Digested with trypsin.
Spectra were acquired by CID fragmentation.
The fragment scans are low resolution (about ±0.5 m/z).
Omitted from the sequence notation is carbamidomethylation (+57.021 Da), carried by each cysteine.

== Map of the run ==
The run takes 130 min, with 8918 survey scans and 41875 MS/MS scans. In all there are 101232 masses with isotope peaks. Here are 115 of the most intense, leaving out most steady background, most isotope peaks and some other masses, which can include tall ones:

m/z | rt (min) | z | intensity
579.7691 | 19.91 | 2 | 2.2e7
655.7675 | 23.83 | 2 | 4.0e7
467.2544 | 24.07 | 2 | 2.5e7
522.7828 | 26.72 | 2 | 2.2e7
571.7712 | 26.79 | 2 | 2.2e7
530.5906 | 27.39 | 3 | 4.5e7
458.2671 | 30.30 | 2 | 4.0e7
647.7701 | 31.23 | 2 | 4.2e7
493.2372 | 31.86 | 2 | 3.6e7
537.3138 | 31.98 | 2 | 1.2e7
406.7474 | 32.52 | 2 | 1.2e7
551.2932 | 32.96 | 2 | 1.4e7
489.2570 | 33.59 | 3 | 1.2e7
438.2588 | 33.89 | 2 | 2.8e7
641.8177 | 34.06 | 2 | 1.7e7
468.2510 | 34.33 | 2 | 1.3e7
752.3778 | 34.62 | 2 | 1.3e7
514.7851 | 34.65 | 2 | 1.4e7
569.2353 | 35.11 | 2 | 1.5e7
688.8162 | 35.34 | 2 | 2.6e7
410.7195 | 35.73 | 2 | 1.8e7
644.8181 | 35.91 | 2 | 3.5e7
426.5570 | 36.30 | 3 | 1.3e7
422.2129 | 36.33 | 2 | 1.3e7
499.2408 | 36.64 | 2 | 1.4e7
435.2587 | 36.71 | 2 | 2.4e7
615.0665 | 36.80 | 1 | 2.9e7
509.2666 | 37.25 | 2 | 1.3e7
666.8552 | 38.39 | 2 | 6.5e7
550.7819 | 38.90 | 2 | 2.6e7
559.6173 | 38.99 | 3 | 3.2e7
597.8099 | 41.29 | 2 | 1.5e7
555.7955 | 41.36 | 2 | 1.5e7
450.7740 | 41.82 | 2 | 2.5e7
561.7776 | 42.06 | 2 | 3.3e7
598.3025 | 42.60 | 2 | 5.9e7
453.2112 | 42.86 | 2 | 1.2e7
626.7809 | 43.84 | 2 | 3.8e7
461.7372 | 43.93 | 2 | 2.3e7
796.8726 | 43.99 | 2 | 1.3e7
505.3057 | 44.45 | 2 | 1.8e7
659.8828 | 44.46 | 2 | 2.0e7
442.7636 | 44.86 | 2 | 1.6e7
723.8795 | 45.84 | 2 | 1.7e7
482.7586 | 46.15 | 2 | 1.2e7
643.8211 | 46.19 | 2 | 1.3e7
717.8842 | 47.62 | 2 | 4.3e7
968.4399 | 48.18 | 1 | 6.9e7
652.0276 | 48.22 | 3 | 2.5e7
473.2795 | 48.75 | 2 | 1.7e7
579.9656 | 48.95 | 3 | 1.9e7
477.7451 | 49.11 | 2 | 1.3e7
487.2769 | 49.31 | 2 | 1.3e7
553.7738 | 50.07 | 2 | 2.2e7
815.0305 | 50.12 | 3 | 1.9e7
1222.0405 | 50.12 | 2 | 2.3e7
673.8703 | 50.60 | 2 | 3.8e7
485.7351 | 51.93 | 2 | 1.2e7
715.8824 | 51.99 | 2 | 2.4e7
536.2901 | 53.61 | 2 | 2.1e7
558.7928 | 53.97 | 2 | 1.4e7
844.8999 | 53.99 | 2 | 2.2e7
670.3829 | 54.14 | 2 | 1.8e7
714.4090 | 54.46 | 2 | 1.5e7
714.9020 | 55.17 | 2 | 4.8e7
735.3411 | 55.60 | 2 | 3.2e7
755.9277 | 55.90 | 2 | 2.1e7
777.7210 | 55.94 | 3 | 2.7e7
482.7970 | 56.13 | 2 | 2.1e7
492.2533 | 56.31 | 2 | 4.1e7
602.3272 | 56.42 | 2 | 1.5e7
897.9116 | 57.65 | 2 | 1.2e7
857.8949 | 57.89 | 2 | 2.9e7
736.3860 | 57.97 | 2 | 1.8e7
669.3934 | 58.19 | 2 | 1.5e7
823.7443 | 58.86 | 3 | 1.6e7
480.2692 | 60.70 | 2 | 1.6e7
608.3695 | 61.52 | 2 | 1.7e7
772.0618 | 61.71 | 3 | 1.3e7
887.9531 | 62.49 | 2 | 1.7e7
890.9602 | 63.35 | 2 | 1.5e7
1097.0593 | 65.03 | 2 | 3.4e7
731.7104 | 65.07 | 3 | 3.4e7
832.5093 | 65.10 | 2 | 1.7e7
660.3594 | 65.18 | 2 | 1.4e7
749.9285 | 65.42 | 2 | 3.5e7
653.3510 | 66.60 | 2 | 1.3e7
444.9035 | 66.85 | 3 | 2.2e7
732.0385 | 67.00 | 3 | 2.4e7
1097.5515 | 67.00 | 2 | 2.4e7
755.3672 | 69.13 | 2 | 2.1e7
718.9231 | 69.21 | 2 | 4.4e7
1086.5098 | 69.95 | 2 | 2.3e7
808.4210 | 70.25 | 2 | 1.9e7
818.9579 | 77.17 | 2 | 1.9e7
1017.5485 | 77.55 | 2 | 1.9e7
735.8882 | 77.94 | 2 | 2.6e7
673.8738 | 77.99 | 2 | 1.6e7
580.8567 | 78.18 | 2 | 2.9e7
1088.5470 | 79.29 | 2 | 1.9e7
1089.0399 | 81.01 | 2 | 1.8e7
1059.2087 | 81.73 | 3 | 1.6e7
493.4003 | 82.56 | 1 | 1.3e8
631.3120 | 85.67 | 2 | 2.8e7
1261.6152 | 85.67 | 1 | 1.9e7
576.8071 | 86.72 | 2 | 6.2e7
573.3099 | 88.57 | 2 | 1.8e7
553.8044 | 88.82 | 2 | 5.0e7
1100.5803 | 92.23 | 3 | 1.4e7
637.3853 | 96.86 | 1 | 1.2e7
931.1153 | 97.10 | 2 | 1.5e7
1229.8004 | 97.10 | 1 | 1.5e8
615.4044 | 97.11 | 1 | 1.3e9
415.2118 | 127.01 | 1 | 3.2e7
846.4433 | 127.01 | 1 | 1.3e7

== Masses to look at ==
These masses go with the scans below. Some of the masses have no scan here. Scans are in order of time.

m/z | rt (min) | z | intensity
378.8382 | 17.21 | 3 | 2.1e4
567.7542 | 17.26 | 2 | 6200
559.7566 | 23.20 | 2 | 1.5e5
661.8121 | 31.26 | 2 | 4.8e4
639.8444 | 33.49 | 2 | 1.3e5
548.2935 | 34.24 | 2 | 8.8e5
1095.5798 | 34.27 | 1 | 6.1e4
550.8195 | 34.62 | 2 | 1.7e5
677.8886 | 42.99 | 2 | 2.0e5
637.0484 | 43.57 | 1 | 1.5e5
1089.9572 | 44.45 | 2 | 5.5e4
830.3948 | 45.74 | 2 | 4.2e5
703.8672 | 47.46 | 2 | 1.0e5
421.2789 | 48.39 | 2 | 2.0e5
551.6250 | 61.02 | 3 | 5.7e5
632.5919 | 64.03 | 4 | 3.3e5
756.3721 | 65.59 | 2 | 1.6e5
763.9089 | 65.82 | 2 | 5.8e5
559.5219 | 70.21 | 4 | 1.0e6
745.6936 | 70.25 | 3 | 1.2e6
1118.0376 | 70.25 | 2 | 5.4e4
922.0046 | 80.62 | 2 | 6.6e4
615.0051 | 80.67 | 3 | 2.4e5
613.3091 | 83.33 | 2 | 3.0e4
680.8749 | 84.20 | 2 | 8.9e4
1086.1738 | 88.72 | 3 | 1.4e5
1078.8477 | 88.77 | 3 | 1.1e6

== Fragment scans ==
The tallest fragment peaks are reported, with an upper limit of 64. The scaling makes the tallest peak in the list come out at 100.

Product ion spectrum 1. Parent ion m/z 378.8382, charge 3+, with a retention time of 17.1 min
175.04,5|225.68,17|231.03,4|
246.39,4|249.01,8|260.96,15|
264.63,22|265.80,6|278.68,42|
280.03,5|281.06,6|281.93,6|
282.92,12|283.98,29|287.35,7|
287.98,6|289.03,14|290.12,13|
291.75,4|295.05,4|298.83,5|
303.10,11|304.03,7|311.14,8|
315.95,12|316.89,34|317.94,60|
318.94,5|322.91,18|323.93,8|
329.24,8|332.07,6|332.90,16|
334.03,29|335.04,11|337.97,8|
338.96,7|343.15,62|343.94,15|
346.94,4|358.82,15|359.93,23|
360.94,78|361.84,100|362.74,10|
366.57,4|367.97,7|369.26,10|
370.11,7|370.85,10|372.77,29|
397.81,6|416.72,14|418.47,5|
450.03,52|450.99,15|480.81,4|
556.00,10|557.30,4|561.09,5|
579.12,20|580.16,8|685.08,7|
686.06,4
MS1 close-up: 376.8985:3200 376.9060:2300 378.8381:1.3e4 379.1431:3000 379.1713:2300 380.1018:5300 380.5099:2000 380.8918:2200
Leading candidate: AHM[Oxidation]EAEFQR - 0.90
Identified fragments: 175.04 y1; 225.68 y3^2; 278.68 b5^2; 303.10 y2; 343.15 b6^2; 416.72 b7^2; 450.03 y3; 450.99 y3 iso1; 480.81 b8^2; 579.12 y4; 580.16 y4 iso1

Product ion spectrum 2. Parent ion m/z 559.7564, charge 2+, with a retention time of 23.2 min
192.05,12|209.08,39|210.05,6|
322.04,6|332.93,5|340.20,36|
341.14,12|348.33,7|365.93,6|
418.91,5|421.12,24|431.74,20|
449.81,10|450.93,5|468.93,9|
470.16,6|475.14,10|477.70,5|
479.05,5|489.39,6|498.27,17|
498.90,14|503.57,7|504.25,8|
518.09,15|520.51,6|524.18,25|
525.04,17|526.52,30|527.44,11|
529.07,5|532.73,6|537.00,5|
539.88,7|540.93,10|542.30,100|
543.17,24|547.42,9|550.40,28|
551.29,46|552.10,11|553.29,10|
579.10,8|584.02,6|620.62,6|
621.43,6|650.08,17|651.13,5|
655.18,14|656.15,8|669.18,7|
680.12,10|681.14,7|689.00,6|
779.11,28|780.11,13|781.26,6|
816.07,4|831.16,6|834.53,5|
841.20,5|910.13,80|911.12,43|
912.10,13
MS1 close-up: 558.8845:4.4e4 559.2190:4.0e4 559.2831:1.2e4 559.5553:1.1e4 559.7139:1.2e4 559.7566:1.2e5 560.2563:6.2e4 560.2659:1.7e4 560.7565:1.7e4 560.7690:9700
Leading candidate: AHMEAEFQR - 0.99
Identified fragments: 209.08 b2; 322.04 b3-H2O; 340.20 b3; 449.81 y3; 468.93 b4; 524.18 y8^2; 539.88 b5; 550.40 p-H2O^2; 579.10 y4; 650.08 y5; 669.18 b6; 779.11 y6; 780.11 y6 iso1; 816.07 b7; 910.13 y7; 911.12 y7 iso1

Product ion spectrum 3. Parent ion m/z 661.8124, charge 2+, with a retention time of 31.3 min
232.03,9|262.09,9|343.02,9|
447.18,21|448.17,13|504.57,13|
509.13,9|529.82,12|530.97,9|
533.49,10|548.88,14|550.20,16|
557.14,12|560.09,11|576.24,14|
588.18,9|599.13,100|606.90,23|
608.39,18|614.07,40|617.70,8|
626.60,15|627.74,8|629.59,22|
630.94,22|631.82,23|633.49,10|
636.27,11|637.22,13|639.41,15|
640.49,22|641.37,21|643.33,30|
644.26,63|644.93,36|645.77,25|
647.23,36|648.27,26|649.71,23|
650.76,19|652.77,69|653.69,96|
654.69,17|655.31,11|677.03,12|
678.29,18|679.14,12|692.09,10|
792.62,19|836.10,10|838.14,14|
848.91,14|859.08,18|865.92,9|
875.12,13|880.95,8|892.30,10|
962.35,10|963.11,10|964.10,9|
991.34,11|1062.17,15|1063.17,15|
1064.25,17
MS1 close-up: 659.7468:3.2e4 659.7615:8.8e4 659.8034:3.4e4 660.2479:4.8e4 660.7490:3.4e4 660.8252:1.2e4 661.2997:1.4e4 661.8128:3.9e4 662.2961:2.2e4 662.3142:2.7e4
Leading candidate: GGFVSNM[Oxidation]PGDVAR - 0.90
Identified fragments: 262.09 b3; 614.07 y6; 633.49 y12^2; 652.77 p-H2O^2; 653.69 p-NH3^2; 962.35 y9

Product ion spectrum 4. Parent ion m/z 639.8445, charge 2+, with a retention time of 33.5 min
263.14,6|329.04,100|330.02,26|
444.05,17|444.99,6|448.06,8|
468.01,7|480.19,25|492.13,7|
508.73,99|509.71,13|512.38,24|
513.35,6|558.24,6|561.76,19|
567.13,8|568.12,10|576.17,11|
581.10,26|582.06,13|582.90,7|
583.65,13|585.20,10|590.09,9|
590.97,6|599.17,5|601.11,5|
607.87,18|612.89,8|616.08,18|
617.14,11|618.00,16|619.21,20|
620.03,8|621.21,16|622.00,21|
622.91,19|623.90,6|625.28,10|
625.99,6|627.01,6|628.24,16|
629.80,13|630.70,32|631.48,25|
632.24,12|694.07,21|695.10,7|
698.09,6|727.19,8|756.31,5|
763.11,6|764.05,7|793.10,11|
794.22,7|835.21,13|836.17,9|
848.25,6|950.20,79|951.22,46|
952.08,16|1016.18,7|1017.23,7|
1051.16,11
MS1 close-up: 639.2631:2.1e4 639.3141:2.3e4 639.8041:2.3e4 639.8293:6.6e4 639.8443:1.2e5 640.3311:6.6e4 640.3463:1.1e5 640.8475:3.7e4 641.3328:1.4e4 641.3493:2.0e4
Leading candidate: GVVSEIIHDPGR - 0.40 / GVVTDIIHDPGR - 0.25 / GVVTEVIHDPGR - 0.10
Identified fragments under the best match: 329.04 y3; 444.05 y4; 444.99 y4 iso1; 512.38 y9^2; 561.76 y10^2; 567.13 b6-H2O; 581.10 y5; 585.20 b6; 630.70 p-H2O^2; 694.07 y6; 695.10 y6 iso1; 698.09 b7; 835.21 b8; 836.17 b8 iso1; 950.20 b9; 951.22 b9 iso1

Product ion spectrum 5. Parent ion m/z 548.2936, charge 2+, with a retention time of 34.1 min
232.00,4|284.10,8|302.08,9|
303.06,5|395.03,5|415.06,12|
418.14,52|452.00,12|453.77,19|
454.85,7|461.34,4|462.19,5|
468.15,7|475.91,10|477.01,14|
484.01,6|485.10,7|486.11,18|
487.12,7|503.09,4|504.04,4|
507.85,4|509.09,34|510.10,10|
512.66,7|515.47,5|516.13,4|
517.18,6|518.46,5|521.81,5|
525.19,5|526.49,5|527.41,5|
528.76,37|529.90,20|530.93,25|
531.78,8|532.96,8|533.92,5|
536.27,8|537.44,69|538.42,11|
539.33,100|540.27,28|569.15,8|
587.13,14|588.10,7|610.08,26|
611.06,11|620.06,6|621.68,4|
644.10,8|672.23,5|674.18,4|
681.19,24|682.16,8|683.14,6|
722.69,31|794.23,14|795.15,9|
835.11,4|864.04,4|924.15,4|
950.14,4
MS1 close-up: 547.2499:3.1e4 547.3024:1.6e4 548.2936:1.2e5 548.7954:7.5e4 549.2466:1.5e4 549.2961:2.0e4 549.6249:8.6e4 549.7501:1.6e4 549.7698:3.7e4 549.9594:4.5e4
Leading candidate: STILATGGYGR - 0.99
Identified fragments: 232.00 y2; 284.10 b3-H2O; 302.08 b3; 395.03 y3; 415.06 b4; 452.00 y4; 468.15 b5-H2O; 486.11 b5; 487.12 b5 iso1; 509.09 y5; 510.10 y5 iso1; 539.33 p-H2O^2; 569.15 b6-H2O; 587.13 b6; 588.10 b6 iso1; 610.08 y6; 611.06 y6 iso1; 644.10 b7; 681.19 y7; 682.16 y7 iso1; 794.23 y8; 795.15 y8 iso1

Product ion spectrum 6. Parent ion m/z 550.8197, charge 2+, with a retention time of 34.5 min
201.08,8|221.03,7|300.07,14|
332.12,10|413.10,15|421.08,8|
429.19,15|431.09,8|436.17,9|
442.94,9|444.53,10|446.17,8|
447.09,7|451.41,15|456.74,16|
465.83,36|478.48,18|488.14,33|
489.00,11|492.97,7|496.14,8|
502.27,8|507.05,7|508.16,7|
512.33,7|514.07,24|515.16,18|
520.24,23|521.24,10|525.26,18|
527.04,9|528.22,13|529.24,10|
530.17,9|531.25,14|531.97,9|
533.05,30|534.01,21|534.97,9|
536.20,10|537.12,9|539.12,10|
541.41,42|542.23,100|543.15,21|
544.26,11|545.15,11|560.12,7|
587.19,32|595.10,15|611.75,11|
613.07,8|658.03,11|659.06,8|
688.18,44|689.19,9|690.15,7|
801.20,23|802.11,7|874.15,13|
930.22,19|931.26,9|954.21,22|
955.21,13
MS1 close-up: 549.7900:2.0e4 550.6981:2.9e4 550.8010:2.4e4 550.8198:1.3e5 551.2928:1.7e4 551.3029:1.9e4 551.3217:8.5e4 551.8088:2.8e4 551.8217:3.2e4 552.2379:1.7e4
Leading candidate: AVELTVNQVK - 0.99
Identified fragments: 300.07 b3; 413.10 b4; 465.83 y8^2; 488.14 y4; 489.00 y4 iso1; 496.14 b5-H2O; 514.07 b5; 541.41 p-H2O^2; 587.19 y5; 595.10 b6-H2O; 613.07 b6; 688.18 y6; 689.19 y6 iso1; 801.20 y7; 802.11 y7 iso1; 930.22 y8; 931.26 y8 iso1; 954.21 b9; 955.21 b9 iso1

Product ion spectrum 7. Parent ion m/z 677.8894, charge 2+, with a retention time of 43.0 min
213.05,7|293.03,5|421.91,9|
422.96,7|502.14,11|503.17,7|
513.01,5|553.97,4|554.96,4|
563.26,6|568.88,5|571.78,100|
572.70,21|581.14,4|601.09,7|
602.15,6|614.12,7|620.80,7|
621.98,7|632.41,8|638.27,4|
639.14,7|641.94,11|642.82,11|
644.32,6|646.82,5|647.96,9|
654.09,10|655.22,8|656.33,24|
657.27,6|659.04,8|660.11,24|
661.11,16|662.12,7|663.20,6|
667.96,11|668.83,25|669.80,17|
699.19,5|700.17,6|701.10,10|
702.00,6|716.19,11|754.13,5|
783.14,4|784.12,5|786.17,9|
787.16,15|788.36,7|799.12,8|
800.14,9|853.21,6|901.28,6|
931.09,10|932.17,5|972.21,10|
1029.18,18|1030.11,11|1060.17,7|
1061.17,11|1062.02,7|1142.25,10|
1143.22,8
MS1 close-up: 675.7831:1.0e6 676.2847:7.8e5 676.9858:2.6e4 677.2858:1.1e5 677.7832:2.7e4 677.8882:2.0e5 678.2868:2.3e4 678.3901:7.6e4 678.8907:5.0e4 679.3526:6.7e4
Leading candidate: IVLGGQADVNQLK - 0.99
Identified fragments: 213.05 b2; 421.91 b5-H2O; 502.14 y4; 571.78 y11^2; 601.09 y5; 639.14 b7; 668.83 p-H2O^2; 699.19 y6-NH3; 716.19 y6; 754.13 b8; 787.16 y7; 788.36 y7 iso1; 853.21 b9; 972.21 y9; 1029.18 y10; 1030.11 y10 iso1; 1142.25 y11; 1143.22 y11 iso1

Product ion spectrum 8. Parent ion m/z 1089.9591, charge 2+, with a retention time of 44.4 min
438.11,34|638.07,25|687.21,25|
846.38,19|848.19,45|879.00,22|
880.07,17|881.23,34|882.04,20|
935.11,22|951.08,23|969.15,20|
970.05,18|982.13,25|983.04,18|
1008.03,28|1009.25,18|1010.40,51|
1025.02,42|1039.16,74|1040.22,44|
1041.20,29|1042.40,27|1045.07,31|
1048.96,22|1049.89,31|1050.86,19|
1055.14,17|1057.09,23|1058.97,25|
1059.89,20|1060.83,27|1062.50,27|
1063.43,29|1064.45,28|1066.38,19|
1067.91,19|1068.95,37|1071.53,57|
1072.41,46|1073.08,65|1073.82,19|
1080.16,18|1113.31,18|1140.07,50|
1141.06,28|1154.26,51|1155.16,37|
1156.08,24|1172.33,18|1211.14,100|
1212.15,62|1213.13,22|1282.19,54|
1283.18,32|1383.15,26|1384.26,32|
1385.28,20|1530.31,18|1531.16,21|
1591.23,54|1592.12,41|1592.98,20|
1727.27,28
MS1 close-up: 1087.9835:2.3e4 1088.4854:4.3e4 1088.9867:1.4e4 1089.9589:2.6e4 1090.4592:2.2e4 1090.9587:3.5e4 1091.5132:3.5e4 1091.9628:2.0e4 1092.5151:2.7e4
Leading candidate: unknown

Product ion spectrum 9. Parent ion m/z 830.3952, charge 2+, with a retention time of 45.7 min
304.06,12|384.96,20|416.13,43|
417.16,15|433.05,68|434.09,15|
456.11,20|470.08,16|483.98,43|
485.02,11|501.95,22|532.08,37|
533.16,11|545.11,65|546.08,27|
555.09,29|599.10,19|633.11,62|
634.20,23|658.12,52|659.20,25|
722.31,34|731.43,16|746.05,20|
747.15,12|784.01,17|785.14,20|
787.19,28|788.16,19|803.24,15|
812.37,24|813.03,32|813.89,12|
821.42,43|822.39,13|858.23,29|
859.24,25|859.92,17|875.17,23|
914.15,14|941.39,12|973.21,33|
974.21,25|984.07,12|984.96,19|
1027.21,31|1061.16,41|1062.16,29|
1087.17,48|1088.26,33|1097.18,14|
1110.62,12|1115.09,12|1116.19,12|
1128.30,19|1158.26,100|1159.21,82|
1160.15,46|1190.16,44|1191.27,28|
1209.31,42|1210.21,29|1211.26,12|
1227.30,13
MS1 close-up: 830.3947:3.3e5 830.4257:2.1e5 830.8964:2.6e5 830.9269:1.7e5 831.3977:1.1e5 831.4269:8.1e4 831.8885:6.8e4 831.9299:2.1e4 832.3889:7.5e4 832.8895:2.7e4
Leading candidate: ESEGVANDAEIEGLAR - 0.99
Identified fragments: 384.96 b4-H2O; 416.13 y4; 417.16 y4 iso1; 483.98 b5-H2O; 485.02 b5-H2O iso1; 501.95 b5; 545.11 y5; 546.08 y5 iso1; 555.09 b6-H2O; 658.12 y6; 659.20 y6 iso1; 722.31 y14^2; 784.01 b8-H2O; 785.14 b8-NH3; 787.19 y7; 821.42 p-H2O^2; 858.23 y8; 973.21 y9; 974.21 y9 iso1; 984.07 b10-H2O; 1087.17 y10; 1088.26 y10 iso1; 1097.18 b11-H2O; 1115.09 b11; 1158.26 y11; 1159.21 y11 iso1; 1227.30 b12-NH3

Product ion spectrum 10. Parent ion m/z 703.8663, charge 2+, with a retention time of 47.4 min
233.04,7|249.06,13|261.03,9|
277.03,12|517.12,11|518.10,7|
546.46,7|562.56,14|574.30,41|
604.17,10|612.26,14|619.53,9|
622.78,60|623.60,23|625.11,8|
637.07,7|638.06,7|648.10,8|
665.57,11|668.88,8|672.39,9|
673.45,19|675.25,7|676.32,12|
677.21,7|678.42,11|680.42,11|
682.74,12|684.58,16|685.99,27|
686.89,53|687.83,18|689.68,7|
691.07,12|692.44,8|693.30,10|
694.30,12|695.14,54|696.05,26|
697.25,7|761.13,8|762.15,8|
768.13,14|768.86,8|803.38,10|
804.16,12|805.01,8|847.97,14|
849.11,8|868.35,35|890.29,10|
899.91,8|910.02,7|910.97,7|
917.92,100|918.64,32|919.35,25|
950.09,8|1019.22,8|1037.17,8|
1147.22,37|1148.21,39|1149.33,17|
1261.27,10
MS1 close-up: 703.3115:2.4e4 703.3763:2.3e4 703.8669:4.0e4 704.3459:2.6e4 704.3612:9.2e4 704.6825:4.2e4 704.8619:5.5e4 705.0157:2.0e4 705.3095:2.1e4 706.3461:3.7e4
Leading candidate: AANLFNTASEQIK - 0.35
Identified fragments: 517.12 y4 or b5; 604.17 y5; 675.25 y6; 695.14 p-H2O^2; 803.38 b8; 890.29 y8 or b9

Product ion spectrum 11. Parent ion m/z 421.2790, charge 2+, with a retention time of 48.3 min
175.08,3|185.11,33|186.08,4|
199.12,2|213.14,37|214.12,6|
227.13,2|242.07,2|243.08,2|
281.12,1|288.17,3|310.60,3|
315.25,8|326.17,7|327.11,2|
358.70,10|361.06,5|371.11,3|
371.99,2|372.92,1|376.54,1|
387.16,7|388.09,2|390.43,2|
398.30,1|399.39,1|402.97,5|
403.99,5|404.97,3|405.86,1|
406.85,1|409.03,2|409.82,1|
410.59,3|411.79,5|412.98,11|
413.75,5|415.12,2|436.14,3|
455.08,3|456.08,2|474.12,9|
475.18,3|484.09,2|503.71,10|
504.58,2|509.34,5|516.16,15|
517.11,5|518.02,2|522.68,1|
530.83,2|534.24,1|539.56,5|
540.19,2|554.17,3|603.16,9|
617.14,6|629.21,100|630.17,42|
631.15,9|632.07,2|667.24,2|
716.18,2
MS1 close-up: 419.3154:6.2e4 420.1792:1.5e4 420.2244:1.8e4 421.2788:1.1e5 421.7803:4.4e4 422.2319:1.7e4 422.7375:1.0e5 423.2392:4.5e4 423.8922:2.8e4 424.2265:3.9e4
Leading candidate: VILEVLR - 0.30 / VIIEVIR - 0.30 / LVIEVLR - 0.15
Identified fragments under the best match: 175.08 y1; 185.11 a2; 213.14 b2; 288.17 y2; 326.17 b3; 387.16 y3; 388.09 y3 iso1; 455.08 b4; 516.16 y4; 517.11 y4 iso1; 554.17 b5; 629.21 y5; 630.17 y5 iso1

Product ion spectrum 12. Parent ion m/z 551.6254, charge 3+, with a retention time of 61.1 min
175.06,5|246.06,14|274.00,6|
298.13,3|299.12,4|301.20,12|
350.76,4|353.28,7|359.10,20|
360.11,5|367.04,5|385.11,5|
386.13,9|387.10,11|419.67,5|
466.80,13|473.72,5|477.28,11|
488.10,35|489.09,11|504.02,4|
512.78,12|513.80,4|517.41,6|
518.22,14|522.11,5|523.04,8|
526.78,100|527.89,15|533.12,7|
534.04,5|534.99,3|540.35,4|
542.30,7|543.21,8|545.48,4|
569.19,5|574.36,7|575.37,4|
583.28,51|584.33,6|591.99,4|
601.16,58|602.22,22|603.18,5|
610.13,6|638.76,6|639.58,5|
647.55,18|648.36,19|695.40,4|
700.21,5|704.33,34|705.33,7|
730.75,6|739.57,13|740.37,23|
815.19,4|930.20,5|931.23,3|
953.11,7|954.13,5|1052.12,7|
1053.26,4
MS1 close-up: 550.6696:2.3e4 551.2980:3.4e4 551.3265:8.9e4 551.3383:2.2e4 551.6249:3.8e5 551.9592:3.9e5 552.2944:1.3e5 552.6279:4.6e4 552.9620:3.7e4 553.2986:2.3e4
Leading candidate: HTGNISLDDVIEIAR - 0.99
Identified fragments: 175.06 y1; 246.06 y2; 301.20 y5^2; 359.10 y3; 360.11 y3 iso1; 419.67 b8^2; 477.28 b9^2; 488.10 y4; 489.09 y4 iso1; 518.22 b10-NH3^2 or b10-H2O^2; 522.11 y9^2; 523.04 b5; 526.78 b10^2; 583.28 b11^2; 601.16 y5; 602.22 y5 iso1; 610.13 b6; 647.55 b12^2; 700.21 y6; 704.33 b13^2; 740.37 b14^2

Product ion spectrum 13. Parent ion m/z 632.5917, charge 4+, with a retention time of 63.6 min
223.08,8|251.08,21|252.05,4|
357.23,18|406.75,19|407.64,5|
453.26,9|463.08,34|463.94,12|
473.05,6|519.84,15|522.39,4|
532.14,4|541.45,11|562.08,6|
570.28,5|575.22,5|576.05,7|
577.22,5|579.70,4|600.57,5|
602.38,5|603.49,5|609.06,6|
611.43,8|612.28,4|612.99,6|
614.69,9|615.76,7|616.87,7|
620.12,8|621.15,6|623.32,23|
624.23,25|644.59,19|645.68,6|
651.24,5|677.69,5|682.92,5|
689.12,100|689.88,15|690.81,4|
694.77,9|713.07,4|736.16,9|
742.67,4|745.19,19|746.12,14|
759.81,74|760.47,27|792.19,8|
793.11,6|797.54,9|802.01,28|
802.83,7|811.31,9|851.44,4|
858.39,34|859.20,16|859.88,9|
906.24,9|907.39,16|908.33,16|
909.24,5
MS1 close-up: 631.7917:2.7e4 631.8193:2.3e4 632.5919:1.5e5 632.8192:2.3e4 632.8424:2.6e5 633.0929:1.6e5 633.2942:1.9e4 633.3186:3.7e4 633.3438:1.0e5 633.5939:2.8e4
Leading candidate: HIPDLHVLITTPFHPAYVTAER - 0.99
Identified fragments: 223.08 a2; 251.08 b2; 357.23 b6^2; 406.75 b7^2; 463.08 b4; 463.94 b4 iso1; 519.84 b9^2; 541.45 b14^3; 575.22 y5; 644.59 y11^2; 689.12 y18^3; 694.77 y12^2; 745.19 y13^2; 759.81 y20^3; 792.19 y7-NH3; 797.54 y21^3; 802.01 y14^2; 811.31 b14^2; 858.39 y15^2; 859.88 b15^2; 906.24 y8; 907.39 b8-H2O

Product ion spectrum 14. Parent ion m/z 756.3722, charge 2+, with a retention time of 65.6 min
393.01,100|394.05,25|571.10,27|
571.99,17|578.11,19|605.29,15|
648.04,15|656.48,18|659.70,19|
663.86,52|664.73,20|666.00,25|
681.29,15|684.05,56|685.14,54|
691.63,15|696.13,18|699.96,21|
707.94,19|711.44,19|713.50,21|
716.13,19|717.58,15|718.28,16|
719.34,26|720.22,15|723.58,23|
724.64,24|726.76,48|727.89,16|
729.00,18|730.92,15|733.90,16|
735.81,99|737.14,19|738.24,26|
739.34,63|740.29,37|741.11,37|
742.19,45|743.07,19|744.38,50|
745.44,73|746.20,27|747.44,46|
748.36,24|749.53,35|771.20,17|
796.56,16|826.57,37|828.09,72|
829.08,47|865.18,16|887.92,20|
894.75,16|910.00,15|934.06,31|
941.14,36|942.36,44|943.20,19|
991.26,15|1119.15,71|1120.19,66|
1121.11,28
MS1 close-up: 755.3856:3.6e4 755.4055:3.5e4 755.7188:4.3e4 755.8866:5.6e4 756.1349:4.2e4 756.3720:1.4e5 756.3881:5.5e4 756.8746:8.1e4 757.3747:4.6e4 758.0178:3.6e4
Leading candidate: LTGDALLSYGQPNY - 0.90
Identified fragments: 393.01 y3; 394.05 y3 iso1; 571.10 b6; 578.11 y5; 684.05 b7; 741.11 y6; 747.44 p-H2O^2; 771.20 b8; 828.09 y7; 829.08 y7 iso1; 934.06 b9; 941.14 y8; 991.26 b10; 1119.15 b11

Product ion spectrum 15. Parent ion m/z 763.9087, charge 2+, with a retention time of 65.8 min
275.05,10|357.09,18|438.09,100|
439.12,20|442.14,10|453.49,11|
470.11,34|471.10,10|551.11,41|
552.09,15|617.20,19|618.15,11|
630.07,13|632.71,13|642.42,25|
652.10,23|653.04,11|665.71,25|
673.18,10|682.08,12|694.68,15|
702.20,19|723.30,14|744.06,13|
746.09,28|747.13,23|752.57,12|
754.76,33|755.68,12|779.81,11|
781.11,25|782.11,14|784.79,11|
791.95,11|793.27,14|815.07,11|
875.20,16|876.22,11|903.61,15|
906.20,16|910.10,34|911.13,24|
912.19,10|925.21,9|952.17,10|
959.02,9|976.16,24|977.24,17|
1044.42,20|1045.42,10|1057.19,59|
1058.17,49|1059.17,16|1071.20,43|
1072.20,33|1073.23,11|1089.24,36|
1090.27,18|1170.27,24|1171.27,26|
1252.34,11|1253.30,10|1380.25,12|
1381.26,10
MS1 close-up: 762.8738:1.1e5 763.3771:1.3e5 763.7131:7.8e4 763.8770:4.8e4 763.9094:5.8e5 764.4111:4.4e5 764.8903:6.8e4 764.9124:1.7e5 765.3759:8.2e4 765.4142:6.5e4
Leading candidate: SGVILFEETLYQK - 0.99
Identified fragments: 275.05 y2; 357.09 b4; 438.09 y3; 439.12 y3 iso1; 442.14 a5; 470.11 b5; 471.10 b5 iso1; 551.11 y4; 552.09 y4 iso1; 617.20 b6; 652.10 y5; 653.04 y5 iso1; 746.09 b7; 754.76 p-H2O^2; 781.11 y6; 782.11 y6 iso1; 875.20 b8; 876.22 b8 iso1; 910.10 y7; 911.13 y7 iso1; 976.16 b9; 977.24 b9 iso1; 1057.19 y8; 1058.17 y8 iso1; 1071.20 b10-H2O; 1072.20 b10-H2O iso1; 1089.24 b10; 1090.27 b10 iso1; 1170.27 y9; 1252.34 b11; 1253.30 b11 iso1; 1380.25 b12; 1381.26 b12 iso1

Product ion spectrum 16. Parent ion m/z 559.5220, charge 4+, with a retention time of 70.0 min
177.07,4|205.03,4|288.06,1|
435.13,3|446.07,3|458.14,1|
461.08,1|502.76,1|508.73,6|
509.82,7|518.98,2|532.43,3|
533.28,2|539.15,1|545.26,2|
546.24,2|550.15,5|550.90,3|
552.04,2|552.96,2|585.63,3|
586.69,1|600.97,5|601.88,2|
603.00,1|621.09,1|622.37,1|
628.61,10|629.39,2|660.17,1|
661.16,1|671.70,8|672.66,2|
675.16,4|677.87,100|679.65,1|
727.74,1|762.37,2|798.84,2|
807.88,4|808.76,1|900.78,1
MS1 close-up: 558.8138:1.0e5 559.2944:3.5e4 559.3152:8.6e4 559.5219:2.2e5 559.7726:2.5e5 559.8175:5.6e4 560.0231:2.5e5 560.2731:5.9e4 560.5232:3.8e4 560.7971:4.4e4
Leading candidate: GFFEVTHDVAHLTCADFLR - 0.99
Identified fragments: 177.07 a2; 205.03 b2; 435.13 y3; 550.15 y4; 585.63 y15^3; 600.97 b16^3; 628.61 y16^3; 671.70 y17-H2O^3; 807.88 b14^2

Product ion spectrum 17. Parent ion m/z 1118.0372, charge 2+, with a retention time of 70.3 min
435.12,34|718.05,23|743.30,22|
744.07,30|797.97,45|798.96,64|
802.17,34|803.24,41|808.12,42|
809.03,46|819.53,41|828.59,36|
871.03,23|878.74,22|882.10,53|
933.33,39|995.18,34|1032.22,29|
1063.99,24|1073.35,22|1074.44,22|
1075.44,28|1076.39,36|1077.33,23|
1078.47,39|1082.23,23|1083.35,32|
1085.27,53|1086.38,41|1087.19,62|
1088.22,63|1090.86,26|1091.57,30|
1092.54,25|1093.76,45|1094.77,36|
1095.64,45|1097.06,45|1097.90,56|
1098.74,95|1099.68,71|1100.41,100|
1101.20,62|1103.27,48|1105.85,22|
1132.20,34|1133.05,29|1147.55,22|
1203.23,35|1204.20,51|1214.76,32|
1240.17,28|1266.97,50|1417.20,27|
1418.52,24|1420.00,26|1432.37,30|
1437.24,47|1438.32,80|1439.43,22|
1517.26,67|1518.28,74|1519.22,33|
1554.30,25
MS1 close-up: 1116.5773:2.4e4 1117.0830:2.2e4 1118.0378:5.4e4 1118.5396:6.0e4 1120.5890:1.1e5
Leading candidate: GFFEVTHDVAHLTCADFLR - 0.99
Identified fragments: 435.12 y3; 828.59 y14^2; 933.33 b8; 1075.44 a10

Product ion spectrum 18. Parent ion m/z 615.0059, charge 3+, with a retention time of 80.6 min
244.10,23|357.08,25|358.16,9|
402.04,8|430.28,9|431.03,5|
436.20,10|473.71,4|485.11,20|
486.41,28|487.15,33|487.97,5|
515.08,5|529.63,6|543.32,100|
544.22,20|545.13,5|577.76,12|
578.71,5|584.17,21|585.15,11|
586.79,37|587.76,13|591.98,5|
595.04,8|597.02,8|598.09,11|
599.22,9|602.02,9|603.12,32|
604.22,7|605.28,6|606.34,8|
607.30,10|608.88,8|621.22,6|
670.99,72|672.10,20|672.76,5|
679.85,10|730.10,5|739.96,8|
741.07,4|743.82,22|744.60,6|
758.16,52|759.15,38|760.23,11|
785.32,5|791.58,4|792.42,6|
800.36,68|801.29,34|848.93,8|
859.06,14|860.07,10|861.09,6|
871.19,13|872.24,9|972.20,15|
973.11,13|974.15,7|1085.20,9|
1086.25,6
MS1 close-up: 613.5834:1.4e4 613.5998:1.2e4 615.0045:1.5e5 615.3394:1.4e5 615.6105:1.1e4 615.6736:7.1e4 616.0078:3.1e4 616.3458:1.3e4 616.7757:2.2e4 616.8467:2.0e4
Leading candidate: LCSQLQELISSVQLPK - 0.99
Identified fragments: 244.10 y2; 357.08 y3; 358.16 y3 iso1; 436.20 y8^2; 485.11 y4; 487.15 b8^2; 543.32 b9^2; 577.76 b10-H2O^2; 584.17 y5; 586.79 b10^2; 602.02 b5; 608.88 p-H2O^3; 670.99 y6; 672.10 y6 iso1; 679.85 b12^2; 730.10 b6; 743.82 b13^2; 758.16 y7; 785.32 y14^2; 800.36 b14^2; 848.93 b15^2; 859.06 b7; 871.19 y8; 872.24 y8 iso1; 972.20 b8; 1085.20 b9; 1086.25 b9 iso1

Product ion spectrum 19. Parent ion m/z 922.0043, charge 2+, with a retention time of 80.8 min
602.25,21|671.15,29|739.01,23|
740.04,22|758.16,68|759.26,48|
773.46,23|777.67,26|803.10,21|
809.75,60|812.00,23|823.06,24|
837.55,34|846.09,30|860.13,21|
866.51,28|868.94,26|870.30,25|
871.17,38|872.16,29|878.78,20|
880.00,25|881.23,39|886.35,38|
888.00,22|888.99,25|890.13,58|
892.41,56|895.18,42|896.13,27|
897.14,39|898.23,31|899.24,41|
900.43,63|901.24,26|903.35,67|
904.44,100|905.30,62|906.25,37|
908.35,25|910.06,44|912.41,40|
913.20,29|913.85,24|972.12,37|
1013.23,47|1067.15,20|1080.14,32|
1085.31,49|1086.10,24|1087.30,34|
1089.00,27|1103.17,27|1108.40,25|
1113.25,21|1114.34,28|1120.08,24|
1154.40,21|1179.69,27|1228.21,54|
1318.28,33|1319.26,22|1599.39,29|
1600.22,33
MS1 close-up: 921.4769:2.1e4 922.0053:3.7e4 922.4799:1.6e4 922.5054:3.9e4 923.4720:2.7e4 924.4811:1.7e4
The same neutral mass as scan 18, in a different charge state and at about the same time. Recurring here: scan 18's b5, b8, b9, y6, y7 and y8.
Leading candidate: LCSQLQELISSVQLPK - 0.90
Identified fragments: 602.25 b5; 671.15 y6; 758.16 y7; 871.17 y8; 972.12 b8; 1085.31 b9; 1113.25 y10; 1154.40 b10-H2O

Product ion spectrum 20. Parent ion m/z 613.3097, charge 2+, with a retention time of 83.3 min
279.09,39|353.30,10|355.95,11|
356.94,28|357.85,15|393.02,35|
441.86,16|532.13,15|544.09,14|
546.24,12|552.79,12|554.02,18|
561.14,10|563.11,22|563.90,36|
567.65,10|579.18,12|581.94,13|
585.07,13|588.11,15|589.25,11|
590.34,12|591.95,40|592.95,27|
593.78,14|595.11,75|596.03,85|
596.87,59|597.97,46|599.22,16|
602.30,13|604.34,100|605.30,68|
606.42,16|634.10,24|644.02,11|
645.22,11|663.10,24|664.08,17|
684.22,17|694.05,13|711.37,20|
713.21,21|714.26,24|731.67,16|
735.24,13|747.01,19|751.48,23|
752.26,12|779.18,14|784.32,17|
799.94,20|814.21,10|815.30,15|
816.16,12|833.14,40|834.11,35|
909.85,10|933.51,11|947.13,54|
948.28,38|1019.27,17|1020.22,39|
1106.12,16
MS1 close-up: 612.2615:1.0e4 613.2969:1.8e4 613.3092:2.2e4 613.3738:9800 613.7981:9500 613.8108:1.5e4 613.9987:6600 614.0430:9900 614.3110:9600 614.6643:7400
Leading candidate: YLDSLAGLWST - 0.99
Identified fragments: 393.02 y3; 563.11 y5; 591.95 b5; 604.34 p-H2O^2; 634.10 y6; 663.10 b6; 747.01 y7; 815.30 b8-H2O; 833.14 b8; 1019.27 b9

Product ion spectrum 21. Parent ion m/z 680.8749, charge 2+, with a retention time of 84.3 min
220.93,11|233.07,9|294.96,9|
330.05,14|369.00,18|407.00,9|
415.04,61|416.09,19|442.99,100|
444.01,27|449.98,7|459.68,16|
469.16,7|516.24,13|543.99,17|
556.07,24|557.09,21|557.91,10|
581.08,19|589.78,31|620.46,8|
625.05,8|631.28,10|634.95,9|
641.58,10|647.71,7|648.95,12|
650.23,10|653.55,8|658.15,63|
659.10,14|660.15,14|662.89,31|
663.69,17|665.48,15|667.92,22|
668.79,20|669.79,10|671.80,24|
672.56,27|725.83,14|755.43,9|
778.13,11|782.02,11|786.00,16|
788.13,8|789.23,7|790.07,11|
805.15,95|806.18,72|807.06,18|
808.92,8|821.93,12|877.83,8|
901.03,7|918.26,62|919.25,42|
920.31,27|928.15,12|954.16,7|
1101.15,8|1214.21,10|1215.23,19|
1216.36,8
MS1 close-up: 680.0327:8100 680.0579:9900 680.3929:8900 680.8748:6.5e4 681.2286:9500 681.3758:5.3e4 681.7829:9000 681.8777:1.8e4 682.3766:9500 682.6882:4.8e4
Leading candidate: [Gln->pyro-Glu]-QAFILFNHFLK - 0.99
Identified fragments: 330.05 b3 or y5^2; 407.00 y3; 415.04 a4; 442.99 b4; 444.01 b4 iso1; 459.68 y7^2; 516.24 y8^2; 543.99 y4; 556.07 b5; 589.78 y9^2; 625.05 y10^2; 658.15 y5; 659.10 y5 iso1; 671.80 p-H2O^2; 805.15 y6; 918.26 y7; 919.25 y7 iso1; 954.16 b8; 1101.15 b9

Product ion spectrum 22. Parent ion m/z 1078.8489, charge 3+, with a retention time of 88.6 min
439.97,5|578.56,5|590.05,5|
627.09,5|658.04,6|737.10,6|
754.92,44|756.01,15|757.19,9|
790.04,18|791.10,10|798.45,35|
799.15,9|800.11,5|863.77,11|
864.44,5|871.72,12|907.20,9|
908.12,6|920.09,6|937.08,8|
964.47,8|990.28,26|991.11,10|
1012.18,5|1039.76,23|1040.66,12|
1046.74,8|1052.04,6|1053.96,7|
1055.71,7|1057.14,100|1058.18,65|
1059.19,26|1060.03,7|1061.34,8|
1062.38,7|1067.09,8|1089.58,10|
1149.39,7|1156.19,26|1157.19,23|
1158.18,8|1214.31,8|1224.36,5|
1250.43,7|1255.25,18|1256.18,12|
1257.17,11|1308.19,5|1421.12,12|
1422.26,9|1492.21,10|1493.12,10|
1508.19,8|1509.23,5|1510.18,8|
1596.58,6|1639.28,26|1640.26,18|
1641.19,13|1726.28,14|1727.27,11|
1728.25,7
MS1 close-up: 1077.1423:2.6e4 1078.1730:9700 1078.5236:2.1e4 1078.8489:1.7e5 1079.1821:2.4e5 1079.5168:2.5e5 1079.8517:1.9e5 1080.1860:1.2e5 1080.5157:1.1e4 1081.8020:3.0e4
Leading candidate: NVDNFFAENEQLAFSPGVVVPGIYYSDDK - 0.99
Identified fragments: 578.56 y10^2; 590.05 b5; 627.09 y5; 737.10 b6; 754.92 y14^2; 790.04 y6; 791.10 y6 iso1; 798.45 y15^2; 863.77 b15^2; 871.72 y16^2; 907.20 y17^2; 920.09 b8-NH3; 937.08 b8; 990.28 b18^2; 1039.76 b19^2; 1057.14 y9; 1058.18 y9 iso1; 1089.58 b20^2; 1149.39 y21^2; 1156.19 y10; 1157.19 y10 iso1; 1255.25 y11; 1256.18 y11 iso1; 1308.19 b11; 1492.21 b13; 1493.12 b13 iso1; 1639.28 b14; 1640.26 b14 iso1; 1726.28 b15; 1727.27 b15 iso1

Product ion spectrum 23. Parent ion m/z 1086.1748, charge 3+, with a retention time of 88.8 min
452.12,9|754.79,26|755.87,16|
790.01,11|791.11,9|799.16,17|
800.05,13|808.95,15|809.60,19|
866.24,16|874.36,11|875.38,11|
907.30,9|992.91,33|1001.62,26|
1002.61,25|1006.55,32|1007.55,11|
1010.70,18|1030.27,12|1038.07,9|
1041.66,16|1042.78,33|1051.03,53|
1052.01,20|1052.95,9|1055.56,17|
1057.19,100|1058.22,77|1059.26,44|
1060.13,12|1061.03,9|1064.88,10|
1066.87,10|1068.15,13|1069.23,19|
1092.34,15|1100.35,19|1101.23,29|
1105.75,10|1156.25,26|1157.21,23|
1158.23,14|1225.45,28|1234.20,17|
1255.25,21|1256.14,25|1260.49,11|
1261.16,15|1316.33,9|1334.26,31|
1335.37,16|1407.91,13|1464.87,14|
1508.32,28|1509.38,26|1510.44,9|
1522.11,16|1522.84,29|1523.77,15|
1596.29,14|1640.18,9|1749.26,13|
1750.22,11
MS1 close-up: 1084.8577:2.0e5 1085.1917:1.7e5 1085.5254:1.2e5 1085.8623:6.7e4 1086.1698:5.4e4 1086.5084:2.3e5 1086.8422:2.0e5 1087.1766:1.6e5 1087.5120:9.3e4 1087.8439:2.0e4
Relative to scan 22, the neutral mass is about 21.98 Da heavier. The peaks in common include scan 22's y6, y9, y10, y11, y14^2 and y17^2. Shifted by that mass, divided by the ion's charge: scan 22's b18^2 to 1001.62, b20^2 to 1100.35.
Leading candidate: NVDNFFAENEQLAFSPGVVVPGIYYSDDK with a sodium ion in place of a proton (+21.982 Da); the site is not settled - 0.90
Identified fragments: 452.12 y7^2; 754.79 y14^2; 790.01 y6; 907.30 y17^2; 1001.62 b18^2; 1041.66 b19-H2O^2; 1051.03 b9 or b19^2; 1057.19 y9; 1058.22 y9 iso1; 1100.35 b20^2; 1156.25 y10; 1157.21 y10 iso1; 1234.20 b23^2; 1255.25 y11; 1260.49 y23^2; 1334.26 y24^2; 1407.91 y25^2; 1464.87 y26^2; 1508.32 y14; 1509.38 y14 iso1; 1522.11 y27^2

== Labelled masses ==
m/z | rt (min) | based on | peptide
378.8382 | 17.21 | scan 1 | AHM[Oxidation]EAEFQR
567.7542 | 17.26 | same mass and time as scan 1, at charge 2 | AHM[Oxidation]EAEFQR
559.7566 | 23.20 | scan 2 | AHMEAEFQR
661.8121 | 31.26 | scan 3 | GGFVSNM[Oxidation]PGDVAR
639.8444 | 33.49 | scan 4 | GVVSEIIHDPGR (only a guess)
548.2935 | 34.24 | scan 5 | STILATGGYGR
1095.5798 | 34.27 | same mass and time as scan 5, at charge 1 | STILATGGYGR
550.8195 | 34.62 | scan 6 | AVELTVNQVK
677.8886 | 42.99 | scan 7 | IVLGGQADVNQLK
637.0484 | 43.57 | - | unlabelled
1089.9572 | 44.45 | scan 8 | unlabelled
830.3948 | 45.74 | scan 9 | ESEGVANDAEIEGLAR
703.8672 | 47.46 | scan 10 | AANLFNTASEQIK (only a guess)
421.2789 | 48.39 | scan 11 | VILEVLR (only a guess)
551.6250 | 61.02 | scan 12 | HTGNISLDDVIEIAR
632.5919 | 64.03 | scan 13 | HIPDLHVLITTPFHPAYVTAER
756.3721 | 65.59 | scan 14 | LTGDALLSYGQPNY
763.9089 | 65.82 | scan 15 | SGVILFEETLYQK
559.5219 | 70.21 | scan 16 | GFFEVTHDVAHLTCADFLR
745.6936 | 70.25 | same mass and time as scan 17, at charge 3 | GFFEVTHDVAHLTCADFLR
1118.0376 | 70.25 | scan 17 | GFFEVTHDVAHLTCADFLR
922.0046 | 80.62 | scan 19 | LCSQLQELISSVQLPK
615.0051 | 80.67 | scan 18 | LCSQLQELISSVQLPK
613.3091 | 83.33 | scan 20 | YLDSLAGLWST
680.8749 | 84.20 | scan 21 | [Gln->pyro-Glu]-QAFILFNHFLK
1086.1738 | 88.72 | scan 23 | NVDNFFAENEQLAFSPGVVVPGIYYSDDK and a sodium ion in place of a proton (+21.982 Da), position not fixed by the fragments
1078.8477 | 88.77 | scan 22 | NVDNFFAENEQLAFSPGVVVPGIYYSDDK